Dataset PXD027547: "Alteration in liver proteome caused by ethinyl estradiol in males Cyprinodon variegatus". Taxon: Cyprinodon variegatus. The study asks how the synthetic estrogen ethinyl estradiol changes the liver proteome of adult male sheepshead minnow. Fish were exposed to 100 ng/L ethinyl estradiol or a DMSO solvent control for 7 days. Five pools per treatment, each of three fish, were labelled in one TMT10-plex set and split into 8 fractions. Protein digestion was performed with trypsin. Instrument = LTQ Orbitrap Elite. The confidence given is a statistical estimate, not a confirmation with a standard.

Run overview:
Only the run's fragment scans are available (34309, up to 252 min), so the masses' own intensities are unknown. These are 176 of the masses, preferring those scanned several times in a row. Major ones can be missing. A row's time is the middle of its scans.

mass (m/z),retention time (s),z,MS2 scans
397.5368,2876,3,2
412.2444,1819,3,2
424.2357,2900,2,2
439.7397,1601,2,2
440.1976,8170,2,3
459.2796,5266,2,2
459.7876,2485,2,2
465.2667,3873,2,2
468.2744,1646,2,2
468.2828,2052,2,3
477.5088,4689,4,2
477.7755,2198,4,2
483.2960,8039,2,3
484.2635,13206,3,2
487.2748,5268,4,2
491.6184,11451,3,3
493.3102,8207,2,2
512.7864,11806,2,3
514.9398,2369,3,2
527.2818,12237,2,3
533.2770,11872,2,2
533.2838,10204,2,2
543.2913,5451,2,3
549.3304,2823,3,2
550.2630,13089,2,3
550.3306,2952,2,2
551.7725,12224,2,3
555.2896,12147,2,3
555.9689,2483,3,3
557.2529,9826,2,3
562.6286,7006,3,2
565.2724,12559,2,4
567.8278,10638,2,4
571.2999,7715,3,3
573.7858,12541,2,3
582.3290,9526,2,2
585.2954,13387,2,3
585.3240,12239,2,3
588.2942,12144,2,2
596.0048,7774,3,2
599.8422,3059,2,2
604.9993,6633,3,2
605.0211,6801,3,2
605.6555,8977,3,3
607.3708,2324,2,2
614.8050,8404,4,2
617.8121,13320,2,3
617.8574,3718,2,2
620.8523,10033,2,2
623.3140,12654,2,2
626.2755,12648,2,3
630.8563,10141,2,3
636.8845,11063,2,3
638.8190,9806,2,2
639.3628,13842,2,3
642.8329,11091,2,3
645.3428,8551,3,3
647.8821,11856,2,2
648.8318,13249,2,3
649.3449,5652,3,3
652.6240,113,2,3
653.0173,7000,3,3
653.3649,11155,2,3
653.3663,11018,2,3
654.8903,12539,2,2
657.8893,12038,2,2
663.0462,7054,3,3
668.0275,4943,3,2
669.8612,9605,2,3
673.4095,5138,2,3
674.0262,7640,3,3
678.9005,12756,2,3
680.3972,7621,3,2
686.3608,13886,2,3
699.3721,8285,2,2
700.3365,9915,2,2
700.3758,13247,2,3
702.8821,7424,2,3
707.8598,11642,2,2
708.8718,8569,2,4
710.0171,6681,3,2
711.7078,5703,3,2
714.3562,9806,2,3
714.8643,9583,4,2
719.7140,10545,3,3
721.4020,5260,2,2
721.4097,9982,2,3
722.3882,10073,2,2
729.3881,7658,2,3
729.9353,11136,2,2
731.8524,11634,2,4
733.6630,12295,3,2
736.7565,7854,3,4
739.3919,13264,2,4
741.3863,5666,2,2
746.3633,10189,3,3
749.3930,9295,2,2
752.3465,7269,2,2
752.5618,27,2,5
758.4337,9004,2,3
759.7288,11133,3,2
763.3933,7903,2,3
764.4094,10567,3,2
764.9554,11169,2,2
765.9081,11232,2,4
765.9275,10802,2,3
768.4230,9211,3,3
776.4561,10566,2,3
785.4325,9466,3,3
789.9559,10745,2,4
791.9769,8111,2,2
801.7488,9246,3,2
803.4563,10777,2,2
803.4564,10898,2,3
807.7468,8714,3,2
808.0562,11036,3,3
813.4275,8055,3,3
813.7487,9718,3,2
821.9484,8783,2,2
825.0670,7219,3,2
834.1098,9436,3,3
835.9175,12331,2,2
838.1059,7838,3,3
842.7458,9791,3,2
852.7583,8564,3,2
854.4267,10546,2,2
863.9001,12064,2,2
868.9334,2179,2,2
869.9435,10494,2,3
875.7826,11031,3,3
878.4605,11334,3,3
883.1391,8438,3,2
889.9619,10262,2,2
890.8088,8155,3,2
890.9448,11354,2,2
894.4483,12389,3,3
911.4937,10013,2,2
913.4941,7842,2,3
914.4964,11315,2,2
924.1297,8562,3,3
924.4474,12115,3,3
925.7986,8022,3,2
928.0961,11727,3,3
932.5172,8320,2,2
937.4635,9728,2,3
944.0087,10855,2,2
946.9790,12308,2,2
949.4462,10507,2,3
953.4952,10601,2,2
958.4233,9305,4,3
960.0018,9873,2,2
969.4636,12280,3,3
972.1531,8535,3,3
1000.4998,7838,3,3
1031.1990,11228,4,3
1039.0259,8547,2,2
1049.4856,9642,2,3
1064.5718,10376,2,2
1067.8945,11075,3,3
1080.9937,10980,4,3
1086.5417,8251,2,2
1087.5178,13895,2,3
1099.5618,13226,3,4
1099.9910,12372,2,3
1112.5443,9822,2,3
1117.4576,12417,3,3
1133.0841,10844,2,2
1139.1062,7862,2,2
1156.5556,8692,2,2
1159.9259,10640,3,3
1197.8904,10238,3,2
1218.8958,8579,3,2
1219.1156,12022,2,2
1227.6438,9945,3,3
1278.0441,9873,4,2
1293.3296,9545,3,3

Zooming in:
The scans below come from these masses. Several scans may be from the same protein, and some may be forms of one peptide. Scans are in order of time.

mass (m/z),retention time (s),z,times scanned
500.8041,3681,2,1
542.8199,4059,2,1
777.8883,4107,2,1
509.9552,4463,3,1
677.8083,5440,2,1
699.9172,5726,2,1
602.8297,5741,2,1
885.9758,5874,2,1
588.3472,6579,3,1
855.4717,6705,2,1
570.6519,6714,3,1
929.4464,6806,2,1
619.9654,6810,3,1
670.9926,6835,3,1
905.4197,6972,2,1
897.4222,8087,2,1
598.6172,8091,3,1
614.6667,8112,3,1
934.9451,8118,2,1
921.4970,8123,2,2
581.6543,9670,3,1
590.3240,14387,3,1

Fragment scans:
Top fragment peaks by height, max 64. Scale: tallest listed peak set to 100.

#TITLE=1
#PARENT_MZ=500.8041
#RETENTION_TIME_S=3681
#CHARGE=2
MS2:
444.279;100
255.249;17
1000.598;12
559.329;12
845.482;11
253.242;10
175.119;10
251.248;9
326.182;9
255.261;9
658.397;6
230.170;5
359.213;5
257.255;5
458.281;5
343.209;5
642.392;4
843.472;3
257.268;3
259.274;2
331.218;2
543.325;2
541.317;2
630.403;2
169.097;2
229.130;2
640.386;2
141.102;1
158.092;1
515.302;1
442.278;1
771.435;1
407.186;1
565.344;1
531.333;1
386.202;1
Assignment: (+229.16)-EVTVPAR (highly likely, 85%)
Peak labels:
y1	175.119
y3	343.209
y4	442.278
y5	543.325
y6	642.392
b1	359.213
b2	458.281
b3	559.329
b4	658.397
y1-17	158.092
y2-17	229.130
y3-17	326.182
b3-18	541.317
b4-18	640.386
a1	331.218
a3	531.333
a4	630.403
prec	1000.598
whole tag	230.170

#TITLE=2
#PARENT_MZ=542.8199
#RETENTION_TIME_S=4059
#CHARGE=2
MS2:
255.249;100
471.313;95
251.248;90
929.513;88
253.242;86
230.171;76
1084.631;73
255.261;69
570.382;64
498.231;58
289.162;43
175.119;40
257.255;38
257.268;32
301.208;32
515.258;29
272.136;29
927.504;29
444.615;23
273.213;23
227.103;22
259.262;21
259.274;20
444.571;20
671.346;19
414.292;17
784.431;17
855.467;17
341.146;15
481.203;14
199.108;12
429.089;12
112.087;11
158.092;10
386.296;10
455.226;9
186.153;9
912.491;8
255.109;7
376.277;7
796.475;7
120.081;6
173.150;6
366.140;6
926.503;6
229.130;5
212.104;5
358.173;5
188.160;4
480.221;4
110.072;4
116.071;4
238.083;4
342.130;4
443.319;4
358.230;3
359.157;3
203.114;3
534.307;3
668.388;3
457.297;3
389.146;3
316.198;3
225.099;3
Assignment: (+229.16)-ALGVPENR (almost certain, 99%)
Peak labels:
y1	175.119
y2	289.162
y4	515.258
y6	671.346
y7	784.431
b1	301.208
b2	414.292
b3	471.313
b4	570.382
b6	796.475
y1-17	158.092
y2-17	272.136
y4-17	498.231
a1	273.213
a2	386.296
a3	443.319
prec-17^2	534.307
prec	1084.631
int(PEN)	341.146
imm. R-17	112.087
whole tag	230.171

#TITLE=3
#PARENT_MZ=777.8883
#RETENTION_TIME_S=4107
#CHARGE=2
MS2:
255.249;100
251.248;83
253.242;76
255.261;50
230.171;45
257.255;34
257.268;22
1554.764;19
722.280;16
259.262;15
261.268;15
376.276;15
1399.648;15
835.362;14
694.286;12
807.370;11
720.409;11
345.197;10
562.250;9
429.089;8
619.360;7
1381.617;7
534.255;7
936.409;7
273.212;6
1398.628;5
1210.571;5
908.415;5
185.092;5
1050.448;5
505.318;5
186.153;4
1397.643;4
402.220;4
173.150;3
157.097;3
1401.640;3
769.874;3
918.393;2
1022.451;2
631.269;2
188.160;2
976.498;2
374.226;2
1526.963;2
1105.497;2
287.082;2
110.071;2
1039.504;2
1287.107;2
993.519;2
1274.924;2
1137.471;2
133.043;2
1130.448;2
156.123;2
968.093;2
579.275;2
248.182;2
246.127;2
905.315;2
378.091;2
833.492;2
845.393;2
Assignment: (+229.16)-DGC(+57.02)C(+57.02)LTNEK(+229.16) (almost certain, 99%)
Peak labels:
y1	376.276
y2	505.318
y3	619.360
y4	720.409
y5	833.492
y6	993.519
y8	1210.571
b1	345.197
b2	402.220
b3	562.250
b4	722.280
b5	835.362
b6	936.409
b7	1050.448
y6-17	976.498
b6-18	918.393
a2	374.226
a3	534.255
a4	694.286
a5	807.370
a6	908.415
prec	1554.764
imm. C(cam)	133.043
whole tag	230.171

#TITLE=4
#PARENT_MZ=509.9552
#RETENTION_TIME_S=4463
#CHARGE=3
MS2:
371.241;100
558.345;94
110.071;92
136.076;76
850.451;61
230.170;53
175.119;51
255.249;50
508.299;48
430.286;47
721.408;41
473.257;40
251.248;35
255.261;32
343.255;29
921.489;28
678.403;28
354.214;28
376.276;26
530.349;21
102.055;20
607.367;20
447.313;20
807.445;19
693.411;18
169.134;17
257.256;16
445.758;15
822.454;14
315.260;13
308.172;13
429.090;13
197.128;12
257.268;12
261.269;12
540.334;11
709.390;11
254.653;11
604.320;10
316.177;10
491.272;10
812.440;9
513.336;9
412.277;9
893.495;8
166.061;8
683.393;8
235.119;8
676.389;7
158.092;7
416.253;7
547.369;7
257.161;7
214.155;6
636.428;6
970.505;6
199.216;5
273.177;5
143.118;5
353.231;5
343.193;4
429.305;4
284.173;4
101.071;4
Assignment: (+229.16)-ISQYEAVHPVR (almost certain, 99%)
Peak labels:
y1	175.119
y3	371.241
y4	508.299
y4^2	254.653
y5	607.367
y6	678.403
y7	807.445
y8	970.505
b1	343.255
b2	430.286
b3	558.345
b4	721.408
b5	850.451
b6	921.489
y1-17	158.092
y2-17	257.161
y3-18	353.231
y3-17	354.214
y4-17	491.272
b2-18	412.277
b3-18	540.334
a1	315.260
a3	530.349
a4	693.411
a5	822.454
a6	893.495
int(PV-28)	169.134
int(PV)	197.128
int(HP)	235.119
int(AVH)	308.172
imm. Q	101.071
imm. E	102.055
imm. H	110.071
imm. Y	136.076
whole tag	230.170

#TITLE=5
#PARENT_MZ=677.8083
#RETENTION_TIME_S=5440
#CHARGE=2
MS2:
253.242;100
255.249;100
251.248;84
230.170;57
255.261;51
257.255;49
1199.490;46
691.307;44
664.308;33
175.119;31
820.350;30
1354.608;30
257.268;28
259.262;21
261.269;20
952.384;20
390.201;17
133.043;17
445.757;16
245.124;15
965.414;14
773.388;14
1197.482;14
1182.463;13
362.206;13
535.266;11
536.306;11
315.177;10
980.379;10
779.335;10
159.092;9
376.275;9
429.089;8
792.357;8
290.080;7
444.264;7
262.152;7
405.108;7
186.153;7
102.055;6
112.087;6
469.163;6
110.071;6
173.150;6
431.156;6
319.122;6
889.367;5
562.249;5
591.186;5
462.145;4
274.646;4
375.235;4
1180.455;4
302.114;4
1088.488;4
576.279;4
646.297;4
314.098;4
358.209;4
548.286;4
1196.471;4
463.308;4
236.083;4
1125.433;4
Assignment: (+229.16)-C(+57.02)WDEC(+57.02)LSR (almost certain, 99%)
Peak labels:
y1	175.119
y2	262.152
y3	375.235
y4	535.266
y5	664.308
y6	779.335
y7	965.414
b1	390.201
b2	576.279
b3	691.307
b4	820.350
b5	980.379
y2-17	245.124
y3-17	358.209
y5-18	646.297
a1	362.206
a2	548.286
a4	792.357
a5	952.384
prec	1354.608
int(DEC(+57.02))	405.108
int(WDE)	431.156
int(WDEC(+57.02))	591.186
imm. E	102.055
imm. R-17	112.087
imm. C(cam)	133.043
imm. W	159.092
whole tag	230.170

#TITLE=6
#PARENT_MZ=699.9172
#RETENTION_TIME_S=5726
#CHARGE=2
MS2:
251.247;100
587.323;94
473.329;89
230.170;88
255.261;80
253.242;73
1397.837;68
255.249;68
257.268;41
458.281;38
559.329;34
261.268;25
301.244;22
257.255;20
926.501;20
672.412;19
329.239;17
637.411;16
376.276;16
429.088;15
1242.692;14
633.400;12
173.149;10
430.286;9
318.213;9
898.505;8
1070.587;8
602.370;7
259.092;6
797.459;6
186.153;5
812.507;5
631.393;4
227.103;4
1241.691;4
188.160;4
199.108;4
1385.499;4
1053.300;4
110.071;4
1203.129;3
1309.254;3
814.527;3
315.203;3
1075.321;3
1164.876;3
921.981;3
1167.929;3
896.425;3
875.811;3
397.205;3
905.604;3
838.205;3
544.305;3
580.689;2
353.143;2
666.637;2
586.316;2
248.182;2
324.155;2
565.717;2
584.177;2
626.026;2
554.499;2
Assignment: (+229.16)-VEELPEPK(+229.16) (almost certain, 99%)
Peak labels:
y1	376.276
y2	473.329
y3	602.370
y5	812.507
y7	1070.587
b1	329.239
b2	458.281
b3	587.323
b5	797.459
b6	926.501
a1	301.244
a2	430.286
a3	559.329
a6	898.505
int(PEP)	324.155
whole tag	230.170

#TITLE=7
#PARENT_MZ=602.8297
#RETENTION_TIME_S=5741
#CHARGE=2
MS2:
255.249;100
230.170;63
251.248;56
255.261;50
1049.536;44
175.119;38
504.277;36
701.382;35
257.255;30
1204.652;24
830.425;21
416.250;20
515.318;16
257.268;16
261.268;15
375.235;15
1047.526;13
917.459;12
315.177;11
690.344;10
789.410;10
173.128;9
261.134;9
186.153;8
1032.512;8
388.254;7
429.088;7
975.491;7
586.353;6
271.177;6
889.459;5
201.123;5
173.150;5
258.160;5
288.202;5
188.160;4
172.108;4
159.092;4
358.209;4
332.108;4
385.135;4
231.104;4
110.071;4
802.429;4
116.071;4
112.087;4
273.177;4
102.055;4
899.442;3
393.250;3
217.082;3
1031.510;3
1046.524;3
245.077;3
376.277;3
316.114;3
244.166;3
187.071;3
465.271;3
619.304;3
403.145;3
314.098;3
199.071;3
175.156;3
Assignment: (+229.16)-WVADESIR (almost certain, 99%)
Peak labels:
y1	175.119
y2	288.202
y3	375.235
y4	504.277
y5	619.304
y6	690.344
y7	789.410
b1	416.250
b2	515.318
b3	586.353
b4	701.382
b5	830.425
b6	917.459
y2-17	271.177
y3-17	358.209
b6-18	899.442
a1	388.254
a5	802.429
a6	889.459
prec	1204.652
int(DES-18)	314.098
int(ADE)	316.114
int(DES)	332.108
int(ADES)	403.145
imm. E	102.055
imm. R-17	112.087
imm. W	159.092
whole tag	230.170

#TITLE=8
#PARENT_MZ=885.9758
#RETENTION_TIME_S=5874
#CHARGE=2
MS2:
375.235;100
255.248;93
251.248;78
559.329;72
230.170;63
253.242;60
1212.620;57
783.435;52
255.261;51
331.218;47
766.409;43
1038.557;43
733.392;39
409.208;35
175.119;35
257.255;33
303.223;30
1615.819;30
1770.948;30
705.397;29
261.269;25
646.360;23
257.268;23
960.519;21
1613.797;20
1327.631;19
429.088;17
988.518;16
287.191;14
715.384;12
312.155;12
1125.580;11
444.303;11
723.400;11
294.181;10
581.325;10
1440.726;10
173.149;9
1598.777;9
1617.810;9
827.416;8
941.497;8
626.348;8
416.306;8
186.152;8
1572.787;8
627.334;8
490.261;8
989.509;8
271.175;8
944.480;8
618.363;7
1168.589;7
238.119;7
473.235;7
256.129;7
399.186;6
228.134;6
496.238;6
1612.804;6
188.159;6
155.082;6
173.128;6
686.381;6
Assignment: (+229.16)-TIDSSPGTPPVDSLR (almost certain, 99%)
Peak labels:
y1	175.119
y3	375.235
y4	490.261
y6	686.381
y7	783.435
y9	941.497
y10	1038.557
y11	1125.580
y12	1212.620
y14	1440.726
b1	331.218
b2	444.303
b3	559.329
b4	646.360
b5	733.392
b8	988.518
y2-17	271.175
y4-17	473.235
y7-17	766.409
b5-18	715.384
a1	303.223
a2	416.306
a4	618.363
a5	705.397
a8	960.519
prec	1770.948
int(PG)	155.082
int(PGT-18)	238.119
int(PGT)	256.129
int(PPV)	294.181
int(PVD)	312.155
int(PVDS)	399.186
int(PPVD)	409.208
int(PPVDS)	496.238
whole tag	230.170

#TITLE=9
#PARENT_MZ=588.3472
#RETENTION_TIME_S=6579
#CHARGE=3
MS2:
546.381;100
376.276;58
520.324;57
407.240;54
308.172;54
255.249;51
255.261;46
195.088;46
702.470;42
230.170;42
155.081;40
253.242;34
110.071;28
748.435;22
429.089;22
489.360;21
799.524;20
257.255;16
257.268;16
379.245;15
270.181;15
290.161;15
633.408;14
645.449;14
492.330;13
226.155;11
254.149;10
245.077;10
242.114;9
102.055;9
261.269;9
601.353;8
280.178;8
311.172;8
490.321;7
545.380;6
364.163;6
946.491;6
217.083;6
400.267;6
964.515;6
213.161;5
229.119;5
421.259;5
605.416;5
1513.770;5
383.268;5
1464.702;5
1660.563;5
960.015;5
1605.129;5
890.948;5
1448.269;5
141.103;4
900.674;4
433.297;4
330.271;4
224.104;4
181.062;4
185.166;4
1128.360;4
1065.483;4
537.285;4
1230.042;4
Assignment: HGIVLIDESPGVGIK(+229.16) (almost certain, 99%)
Peak labels:
y1	376.276
y2	489.360
y3	546.381
y4	645.449
y5	702.470
y6	799.524
y6^2	400.267
b2	195.088
b3	308.172
b4	407.240
b5	520.324
b6	633.408
b7	748.435
b9	964.515
b3-18	290.161
b9-18	946.491
a3	280.178
a4	379.245
a5	492.330
a6	605.416
int(PG)	155.081
int(IV-28)	185.166
int(IV)	213.161
int(ES)	217.083
int(SPG-18)	224.104
int(ID)	229.119
int(SPG)	242.114
int(DE)	245.077
int(PGV)	254.149
int(GIV)	270.181
int(PGVG)	311.172
int(GIVL)	383.268
imm. E	102.055
imm. H	110.071
whole tag	230.170

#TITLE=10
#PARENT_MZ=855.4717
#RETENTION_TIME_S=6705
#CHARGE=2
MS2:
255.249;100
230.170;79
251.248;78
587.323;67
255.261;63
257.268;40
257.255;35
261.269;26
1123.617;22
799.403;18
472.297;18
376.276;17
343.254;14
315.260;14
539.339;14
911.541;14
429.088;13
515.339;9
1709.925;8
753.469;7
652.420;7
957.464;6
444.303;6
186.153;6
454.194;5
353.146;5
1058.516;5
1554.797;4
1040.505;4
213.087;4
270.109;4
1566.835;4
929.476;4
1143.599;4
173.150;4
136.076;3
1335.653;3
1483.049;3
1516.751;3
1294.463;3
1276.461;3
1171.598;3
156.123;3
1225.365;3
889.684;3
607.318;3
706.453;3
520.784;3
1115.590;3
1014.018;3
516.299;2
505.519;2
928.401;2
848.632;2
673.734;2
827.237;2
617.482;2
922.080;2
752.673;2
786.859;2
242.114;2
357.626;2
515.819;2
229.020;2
Assignment: (+229.16)-LEDPDGTTLYK(+229.16) (almost certain, 99%)
Peak labels:
y1	376.276
y2	539.339
y3	652.420
y4	753.469
y6	911.541
y8	1123.617
b1	343.254
b2	472.297
b3	587.323
b5	799.403
b7	957.464
b8	1058.516
b9	1171.598
b8-18	1040.505
a1	315.260
a2	444.303
a7	929.476
prec	1709.925
int(PDG)	270.109
imm. Y	136.076
whole tag	230.170

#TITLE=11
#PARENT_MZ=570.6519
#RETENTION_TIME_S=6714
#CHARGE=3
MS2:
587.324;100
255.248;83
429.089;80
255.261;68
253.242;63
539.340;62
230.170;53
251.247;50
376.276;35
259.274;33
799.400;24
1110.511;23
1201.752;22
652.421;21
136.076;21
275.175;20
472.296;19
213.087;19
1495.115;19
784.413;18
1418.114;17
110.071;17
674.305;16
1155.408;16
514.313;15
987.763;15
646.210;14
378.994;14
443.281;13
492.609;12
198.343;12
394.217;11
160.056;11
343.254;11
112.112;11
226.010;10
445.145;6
The same neutral mass as scan 10, in a different charge state and at about the same time. The peaks in common include scan 10's b1, b2, b3, b5, y1, y2 and y3.
Assignment: (+229.16)-LEDPDGTTLYK(+229.16) (almost certain, 99%)
Peak labels:
y1	376.276
y2	539.340
y3	652.421
b1	343.254
b2	472.296
b3	587.324
b5	799.400
imm. Y	136.076
whole tag	230.170

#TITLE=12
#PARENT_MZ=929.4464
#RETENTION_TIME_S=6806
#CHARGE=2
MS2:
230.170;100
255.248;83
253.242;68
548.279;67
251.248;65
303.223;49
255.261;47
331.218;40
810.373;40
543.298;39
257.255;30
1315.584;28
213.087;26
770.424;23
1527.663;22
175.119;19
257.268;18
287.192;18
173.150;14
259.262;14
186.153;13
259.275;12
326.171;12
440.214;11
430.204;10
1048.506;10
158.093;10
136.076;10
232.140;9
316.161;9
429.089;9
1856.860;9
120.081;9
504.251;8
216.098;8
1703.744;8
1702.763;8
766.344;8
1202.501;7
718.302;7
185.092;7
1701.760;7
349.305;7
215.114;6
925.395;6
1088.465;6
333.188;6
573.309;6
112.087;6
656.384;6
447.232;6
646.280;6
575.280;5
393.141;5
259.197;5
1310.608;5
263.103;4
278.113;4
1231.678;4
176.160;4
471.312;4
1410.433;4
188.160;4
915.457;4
Assignment: (+229.16)-TPDLNYDFDTNTGR (almost certain, 99%)
Peak labels:
y1	175.119
y2	232.140
y3	333.188
y4	447.232
y5	548.279
y7	810.373
y8	925.395
y9	1088.465
y10	1202.501
y11	1315.584
y13	1527.663
b1	331.218
b3	543.298
b4	656.384
b5	770.424
b7	1048.506
b9	1310.608
y1-17	158.093
y2-17	215.114
y3-17	316.161
y4-17	430.204
y6-17	646.280
a1	303.223
int(PDL)	326.171
int(NYD)	393.141
int(PDLN)	440.214
int(PDLNYD)	718.302
imm. R-17	112.087
imm. F	120.081
imm. Y	136.076
whole tag	230.170

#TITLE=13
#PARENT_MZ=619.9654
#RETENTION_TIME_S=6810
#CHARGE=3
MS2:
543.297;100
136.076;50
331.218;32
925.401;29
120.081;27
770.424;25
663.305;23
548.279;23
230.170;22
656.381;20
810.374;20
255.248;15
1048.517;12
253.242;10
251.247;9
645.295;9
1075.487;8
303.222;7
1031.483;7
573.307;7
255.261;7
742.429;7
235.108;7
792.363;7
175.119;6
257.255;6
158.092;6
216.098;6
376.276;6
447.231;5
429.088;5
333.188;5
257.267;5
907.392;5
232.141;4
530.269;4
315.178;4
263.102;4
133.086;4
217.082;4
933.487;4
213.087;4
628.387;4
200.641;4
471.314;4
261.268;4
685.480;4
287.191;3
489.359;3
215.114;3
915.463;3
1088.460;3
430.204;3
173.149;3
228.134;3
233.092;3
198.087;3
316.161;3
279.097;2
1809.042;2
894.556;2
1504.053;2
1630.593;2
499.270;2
The same neutral mass as scan 12, at another charge and at about the same time. Shared peaks include scan 12's y1, y2, y3, y4, y5, y7, y8 and y9.
Assignment: (+229.16)-TPDLNYDFDTNTGR (almost certain, 99%)
Peak labels:
y1	175.119
y2	232.141
y3	333.188
y4	447.231
y5	548.279
y6	663.305
y7	810.374
y8	925.401
y9	1088.460
b1	331.218
b3	543.297
b4	656.381
b5	770.424
b6	933.487
b7	1048.517
y1-17	158.092
y2-17	215.114
y3-18	315.178
y3-17	316.161
y4-17	430.204
y5-18	530.269
y6-18	645.295
y7-18	792.363
y8-18	907.392
b7-17	1031.483
a1	303.222
a4	628.387
a5	742.429
int(TN-18)	198.087
int(PD)	213.087
int(TN)	216.098
int(DT)	217.082
int(LN)	228.134
int(DF-28)	235.108
int(DF)	263.102
int(YD)	279.097
imm. F	120.081
imm. Y	136.076
whole tag	230.170

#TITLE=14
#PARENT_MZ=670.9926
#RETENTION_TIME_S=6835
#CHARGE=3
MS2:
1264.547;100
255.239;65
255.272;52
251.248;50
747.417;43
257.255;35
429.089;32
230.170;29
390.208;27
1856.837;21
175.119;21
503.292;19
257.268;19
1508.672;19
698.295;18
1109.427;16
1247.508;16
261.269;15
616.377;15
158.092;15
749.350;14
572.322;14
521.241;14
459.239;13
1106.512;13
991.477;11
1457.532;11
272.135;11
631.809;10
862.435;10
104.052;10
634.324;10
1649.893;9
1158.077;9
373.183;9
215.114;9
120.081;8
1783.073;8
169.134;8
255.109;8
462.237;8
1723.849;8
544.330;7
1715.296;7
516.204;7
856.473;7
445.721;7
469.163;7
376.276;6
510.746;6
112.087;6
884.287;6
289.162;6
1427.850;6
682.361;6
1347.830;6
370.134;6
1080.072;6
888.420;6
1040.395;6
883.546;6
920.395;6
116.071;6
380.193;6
Assignment: (+229.16)-C(+57.02)MLDRDEDMLITGGR (almost certain, 99%)
Peak labels:
y1	175.119
y3	289.162
y5	503.292
y6	616.377
y7	747.417
y8	862.435
y9	991.477
y10	1106.512
y11^2	631.809
b2	521.241
b3	634.324
b4	749.350
b6^2	510.746
b8	1264.547
b9^2	698.295
b10	1508.672
y1-17	158.092
y2-17	215.114
y3-17	272.135
y4-17	373.183
b5-17	888.420
b8-17	1247.508
int(DRDE)	516.204
imm. M	104.052
imm. R-17	112.087
whole tag	230.170

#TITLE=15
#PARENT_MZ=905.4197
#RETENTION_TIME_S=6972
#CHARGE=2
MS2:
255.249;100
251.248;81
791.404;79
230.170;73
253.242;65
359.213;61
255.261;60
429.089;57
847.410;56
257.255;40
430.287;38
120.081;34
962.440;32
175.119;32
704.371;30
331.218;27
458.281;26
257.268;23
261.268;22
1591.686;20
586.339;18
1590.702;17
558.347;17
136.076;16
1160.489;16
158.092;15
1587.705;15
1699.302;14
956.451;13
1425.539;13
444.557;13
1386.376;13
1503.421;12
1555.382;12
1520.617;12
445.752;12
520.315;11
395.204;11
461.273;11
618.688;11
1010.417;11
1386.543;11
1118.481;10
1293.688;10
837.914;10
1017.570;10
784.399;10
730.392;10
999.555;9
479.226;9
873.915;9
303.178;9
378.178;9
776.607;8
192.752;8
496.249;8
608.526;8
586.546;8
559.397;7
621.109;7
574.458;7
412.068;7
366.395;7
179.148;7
Assignment: (+229.16)-EVQM(+15.99)DDGFFTGYR (almost certain, 99%)
Peak labels:
y1	175.119
y3	395.204
y4	496.249
y7	847.410
y8	962.440
b1	359.213
b2	458.281
b3	586.339
y1-17	158.092
y3-17	378.178
y4-17	479.226
b5-64	784.399
b7-64	956.451
a1	331.218
a2	430.287
a3	558.347
imm. F	120.081
imm. Y	136.076
whole tag	230.170

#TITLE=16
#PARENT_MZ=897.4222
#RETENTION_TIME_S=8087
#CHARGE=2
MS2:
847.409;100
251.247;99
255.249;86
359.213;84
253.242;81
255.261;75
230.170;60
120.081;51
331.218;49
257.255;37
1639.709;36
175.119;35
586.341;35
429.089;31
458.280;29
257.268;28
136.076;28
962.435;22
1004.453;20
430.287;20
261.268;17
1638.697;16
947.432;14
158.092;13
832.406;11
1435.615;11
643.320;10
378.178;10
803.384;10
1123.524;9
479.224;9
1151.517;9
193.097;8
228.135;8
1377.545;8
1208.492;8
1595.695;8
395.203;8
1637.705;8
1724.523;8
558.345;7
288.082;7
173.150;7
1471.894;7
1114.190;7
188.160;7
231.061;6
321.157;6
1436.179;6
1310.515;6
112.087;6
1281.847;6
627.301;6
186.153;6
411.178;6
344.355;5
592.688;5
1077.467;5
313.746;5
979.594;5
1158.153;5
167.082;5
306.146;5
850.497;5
Relative to scan 15, this peptide measures about 16.00 Da lighter. Recurring here: scan 15's b1, b2, b3, y1, y3, y7 and y8.
Assignment: (+229.16)-EVQMDDGFFTGYR (almost certain, 99%)
Peak labels:
y1	175.119
y3	395.203
y5	643.320
y7	847.409
y8	962.435
y9	1077.467
y10	1208.492
b1	359.213
b2	458.280
b3	586.341
b5	832.406
b6	947.432
b7	1004.453
b8	1151.517
y1-17	158.092
y2-17	321.157
y3-17	378.178
y4-17	479.224
a1	331.218
a2	430.287
a3	558.345
a8	1123.524
int(VQ)	228.135
int(DD)	231.061
int(DDG)	288.082
int(FTG)	306.146
imm. R-17	112.087
imm. F	120.081
imm. Y	136.076
whole tag	230.170

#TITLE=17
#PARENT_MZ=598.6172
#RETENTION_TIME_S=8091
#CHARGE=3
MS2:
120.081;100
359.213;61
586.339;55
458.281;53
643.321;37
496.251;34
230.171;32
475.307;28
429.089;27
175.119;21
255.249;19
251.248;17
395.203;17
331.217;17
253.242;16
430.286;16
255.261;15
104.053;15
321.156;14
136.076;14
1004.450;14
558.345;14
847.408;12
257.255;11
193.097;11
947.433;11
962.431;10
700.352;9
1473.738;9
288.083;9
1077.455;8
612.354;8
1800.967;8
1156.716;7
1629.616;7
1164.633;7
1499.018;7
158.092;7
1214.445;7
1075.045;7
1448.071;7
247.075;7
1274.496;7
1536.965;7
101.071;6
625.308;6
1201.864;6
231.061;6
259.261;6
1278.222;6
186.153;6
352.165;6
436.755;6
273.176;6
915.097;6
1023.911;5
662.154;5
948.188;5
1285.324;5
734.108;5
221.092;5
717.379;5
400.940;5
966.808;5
Same neutral mass as scan 16, at another charge and at about the same time. Shared peaks include that scan's b6, b7, y1, y3, y5, y7, y8 and y9.
Assignment: (+229.16)-EVQMDDGFFTGYR (almost certain, 99%)
Peak labels:
y1	175.119
y3	395.203
y4	496.251
y5	643.321
y7	847.408
y8	962.431
y9	1077.455
b1	359.213
b2	458.281
b3	586.339
b4	717.379
b6	947.433
b7	1004.450
y1-17	158.092
y2-17	321.156
y5-18	625.308
b4-17	700.352
a1	331.217
a2	430.286
a3	558.345
int(GY-28)	193.097
int(GY)	221.092
int(DD)	231.061
int(MD)	247.075
int(DDG)	288.083
int(GFF)	352.165
imm. Q	101.071
imm. M	104.053
imm. F	120.081
imm. Y	136.076
whole tag	230.171

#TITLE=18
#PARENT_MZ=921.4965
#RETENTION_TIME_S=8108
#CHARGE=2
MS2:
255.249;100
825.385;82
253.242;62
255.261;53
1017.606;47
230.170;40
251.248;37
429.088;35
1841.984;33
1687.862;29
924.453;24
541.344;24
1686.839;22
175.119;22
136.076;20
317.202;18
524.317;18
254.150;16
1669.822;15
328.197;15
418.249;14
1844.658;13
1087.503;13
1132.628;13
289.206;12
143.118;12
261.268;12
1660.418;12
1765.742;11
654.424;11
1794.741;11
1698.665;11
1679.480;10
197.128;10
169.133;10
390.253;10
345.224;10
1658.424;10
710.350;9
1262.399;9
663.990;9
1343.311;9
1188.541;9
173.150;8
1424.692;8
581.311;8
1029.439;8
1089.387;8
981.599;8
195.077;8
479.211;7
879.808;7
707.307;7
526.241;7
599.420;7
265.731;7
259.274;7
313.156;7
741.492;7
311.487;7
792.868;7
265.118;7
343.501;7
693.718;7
Assignment: (+229.16)-STYEDVYTLPVGIR (almost certain, 99%)
Peak labels:
y1	175.119
y3	345.224
y5	541.344
y6	654.424
y9	1017.606
y10	1132.628
b1	317.202
b2	418.249
b3	581.311
b4	710.350
b5	825.385
b6	924.453
b7	1087.503
b8	1188.541
y3-17	328.197
y5-17	524.317
a1	289.206
a2	390.253
prec	1841.984
int(PVG)	254.150
int(DVYT)	479.211
imm. Y	136.076
whole tag	230.170

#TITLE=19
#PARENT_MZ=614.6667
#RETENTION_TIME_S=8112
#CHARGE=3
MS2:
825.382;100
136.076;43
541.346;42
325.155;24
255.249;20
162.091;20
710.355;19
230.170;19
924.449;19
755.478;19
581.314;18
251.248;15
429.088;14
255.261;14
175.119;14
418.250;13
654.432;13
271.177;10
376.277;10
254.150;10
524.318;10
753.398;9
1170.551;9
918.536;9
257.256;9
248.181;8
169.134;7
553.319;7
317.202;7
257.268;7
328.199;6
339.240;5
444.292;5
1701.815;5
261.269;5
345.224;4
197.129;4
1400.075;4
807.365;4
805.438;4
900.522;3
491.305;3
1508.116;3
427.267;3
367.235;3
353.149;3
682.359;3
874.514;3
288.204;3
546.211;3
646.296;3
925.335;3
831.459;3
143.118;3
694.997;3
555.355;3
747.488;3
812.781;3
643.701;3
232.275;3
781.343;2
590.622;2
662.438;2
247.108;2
Same neutral mass as scan 18, in a different charge state and at about the same time. The peaks in common include scan 18's b3, b4, b5, b6, y1, y3, y5 and y6.
Assignment: (+229.16)-STYEDVYTLPVGIR (almost certain, 99%)
Peak labels:
y1	175.119
y2	288.204
y3	345.224
y4	444.292
y5	541.346
y5^2	271.177
y6	654.432
y7	755.478
y8	918.536
b1	317.202
b2	418.250
b3	581.314
b4	710.355
b5	825.382
b6	924.449
y3-17	328.199
y4-17	427.267
y5-17	524.318
y8-18	900.522
b5-18	807.365
b8-18	1170.551
a3	553.319
a4	682.359
int(PV-28)	169.134
int(PV)	197.129
int(PVG)	254.150
int(LPVG)	367.235
imm. Y	136.076
whole tag	230.170

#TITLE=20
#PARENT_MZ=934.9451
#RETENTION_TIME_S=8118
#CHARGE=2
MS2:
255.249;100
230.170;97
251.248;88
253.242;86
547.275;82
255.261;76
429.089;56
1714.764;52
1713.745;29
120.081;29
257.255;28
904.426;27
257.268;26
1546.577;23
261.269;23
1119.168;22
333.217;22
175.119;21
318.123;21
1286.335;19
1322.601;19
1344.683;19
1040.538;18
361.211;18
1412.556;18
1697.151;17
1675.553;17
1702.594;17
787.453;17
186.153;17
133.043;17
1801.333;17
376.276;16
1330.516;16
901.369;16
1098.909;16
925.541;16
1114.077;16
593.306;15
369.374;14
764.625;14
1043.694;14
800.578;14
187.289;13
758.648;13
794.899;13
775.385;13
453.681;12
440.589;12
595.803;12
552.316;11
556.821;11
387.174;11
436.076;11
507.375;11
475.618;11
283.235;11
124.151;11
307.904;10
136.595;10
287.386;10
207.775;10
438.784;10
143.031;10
Assignment: (+229.16)-MADVEEAFQGNLC(+57.02)R (highly likely, 90%)
Peak labels:
y1	175.119
b1	361.211
b3	547.275
b5	775.385
b6	904.426
y2-17	318.123
a1	333.217
imm. F	120.081
imm. C(cam)	133.043
whole tag	230.170

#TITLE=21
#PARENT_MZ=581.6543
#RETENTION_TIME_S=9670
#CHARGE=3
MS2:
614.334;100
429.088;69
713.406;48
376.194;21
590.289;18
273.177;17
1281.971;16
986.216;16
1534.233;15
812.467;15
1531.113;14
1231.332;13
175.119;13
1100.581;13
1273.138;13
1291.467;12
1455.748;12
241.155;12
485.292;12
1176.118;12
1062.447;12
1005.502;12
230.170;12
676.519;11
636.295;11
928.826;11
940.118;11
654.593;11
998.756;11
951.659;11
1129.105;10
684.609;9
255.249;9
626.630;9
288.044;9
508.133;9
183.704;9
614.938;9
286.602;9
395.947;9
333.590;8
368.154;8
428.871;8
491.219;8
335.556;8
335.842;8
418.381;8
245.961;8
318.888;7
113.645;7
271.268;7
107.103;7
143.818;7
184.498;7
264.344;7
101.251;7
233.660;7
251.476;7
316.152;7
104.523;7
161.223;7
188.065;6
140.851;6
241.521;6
Assignment: (+229.16)-SPAEVVELVVDNSR (almost certain, 99%)
Peak labels:
y1	175.119
y3	376.194
y4	491.219
y5	590.289
b3	485.292
b4	614.334
b5	713.406
b6	812.467
whole tag	230.170

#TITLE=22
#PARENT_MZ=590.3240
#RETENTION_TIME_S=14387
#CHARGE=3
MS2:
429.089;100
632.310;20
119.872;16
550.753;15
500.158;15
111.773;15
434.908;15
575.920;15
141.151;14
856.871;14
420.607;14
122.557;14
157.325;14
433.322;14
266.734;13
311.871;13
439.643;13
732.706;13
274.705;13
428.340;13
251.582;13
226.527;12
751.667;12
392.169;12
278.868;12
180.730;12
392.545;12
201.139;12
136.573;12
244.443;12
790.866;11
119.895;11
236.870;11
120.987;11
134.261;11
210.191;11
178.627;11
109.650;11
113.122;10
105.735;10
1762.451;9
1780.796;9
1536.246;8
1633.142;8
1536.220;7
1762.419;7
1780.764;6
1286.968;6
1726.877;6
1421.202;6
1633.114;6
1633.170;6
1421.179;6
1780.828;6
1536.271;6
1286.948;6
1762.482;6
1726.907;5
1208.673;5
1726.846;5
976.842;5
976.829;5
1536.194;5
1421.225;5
Assignment: no reliable match

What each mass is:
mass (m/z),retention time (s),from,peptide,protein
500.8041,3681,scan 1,(+229.16)-EVTVPAR,Beta-glucuronidase (A0A3Q2D076)
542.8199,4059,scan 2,(+229.16)-ALGVPENR,Xanthine dehydrogenase/oxidase (A0A3Q2CXN6)
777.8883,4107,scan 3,(+229.16)-DGC(+57.02)C(+57.02)LTNEK(+229.16),Xanthine dehydrogenase/oxidase (A0A3Q2CXN6)
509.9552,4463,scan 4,(+229.16)-ISQYEAVHPVR,"Malonyl-CoA decarboxylase, mitochondrial (A0A3Q2GGW0)"
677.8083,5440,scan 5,(+229.16)-C(+57.02)WDEC(+57.02)LSR,Xanthine dehydrogenase/oxidase (A0A3Q2CXN6)
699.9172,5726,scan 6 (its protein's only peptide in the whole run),(+229.16)-VEELPEPK(+229.16),Prostaglandin reductase 1 (A0A3Q2D1W3) (rests on one peptide)
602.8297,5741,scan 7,(+229.16)-WVADESIR,Beta-glucuronidase (A0A3Q2D076)
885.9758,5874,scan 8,(+229.16)-TIDSSPGTPPVDSLR,"Malonyl-CoA decarboxylase, mitochondrial (A0A3Q2GGW0)"
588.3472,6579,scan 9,HGIVLIDESPGVGIK(+229.16),Beta-glucuronidase (A0A3Q2D076)
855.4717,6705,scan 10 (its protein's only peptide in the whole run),(+229.16)-LEDPDGTTLYK(+229.16),Transmembrane emp24 domain-containing protein 7 (A0A3Q2GCU6) (rests on one peptide)
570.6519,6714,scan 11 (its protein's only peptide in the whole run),(+229.16)-LEDPDGTTLYK(+229.16),Transmembrane emp24 domain-containing protein 7 (A0A3Q2GCU6) (rests on one peptide)
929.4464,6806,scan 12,(+229.16)-TPDLNYDFDTNTGR,Xanthine dehydrogenase/oxidase (A0A3Q2CXN6)
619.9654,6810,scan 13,(+229.16)-TPDLNYDFDTNTGR,Xanthine dehydrogenase/oxidase (A0A3Q2CXN6)
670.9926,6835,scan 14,(+229.16)-C(+57.02)MLDRDEDMLITGGR,Xanthine dehydrogenase/oxidase (A0A3Q2CXN6)
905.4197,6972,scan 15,(+229.16)-EVQM(+15.99)DDGFFTGYR,Xanthine dehydrogenase/oxidase (A0A3Q2CXN6)
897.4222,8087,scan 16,(+229.16)-EVQMDDGFFTGYR,Xanthine dehydrogenase/oxidase (A0A3Q2CXN6)
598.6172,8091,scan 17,(+229.16)-EVQMDDGFFTGYR,Xanthine dehydrogenase/oxidase (A0A3Q2CXN6)
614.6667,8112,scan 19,(+229.16)-STYEDVYTLPVGIR,Beta-glucuronidase (A0A3Q2D076)
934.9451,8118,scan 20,(+229.16)-MADVEEAFQGNLC(+57.02)R,Xanthine dehydrogenase/oxidase (A0A3Q2CXN6)
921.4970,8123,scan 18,(+229.16)-STYEDVYTLPVGIR,Beta-glucuronidase (A0A3Q2D076)
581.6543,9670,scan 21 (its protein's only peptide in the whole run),(+229.16)-SPAEVVELVVDNSR,Acidic leucine-rich nuclear phosphoprotein 32 family member (A0A3Q2DMZ2) (rests on one peptide)
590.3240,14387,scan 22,not assigned,-

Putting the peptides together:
- Scans 1, 7, 9, 18 and 19: 4 peptides of Beta-glucuronidase (A0A3Q2D076). These scans cover residues 98-112, 307-320 and 392-406 of its 639 residues.
- Scans 2, 3, 5, 12, 13, 14, 15, 16, 17 and 20: 7 peptides of Xanthine dehydrogenase/oxidase (A0A3Q2CXN6). These scans cover residues 147-160, 187-195, 400-412, 796-803, 842-856, 984-991 and 1152-1165 of its 1346 residues.
- Scans 4 and 8: 2 peptides of Malonyl-CoA decarboxylase, mitochondrial (A0A3Q2GGW0). These scans cover residues 218-228 and 373-387 of its 504 residues.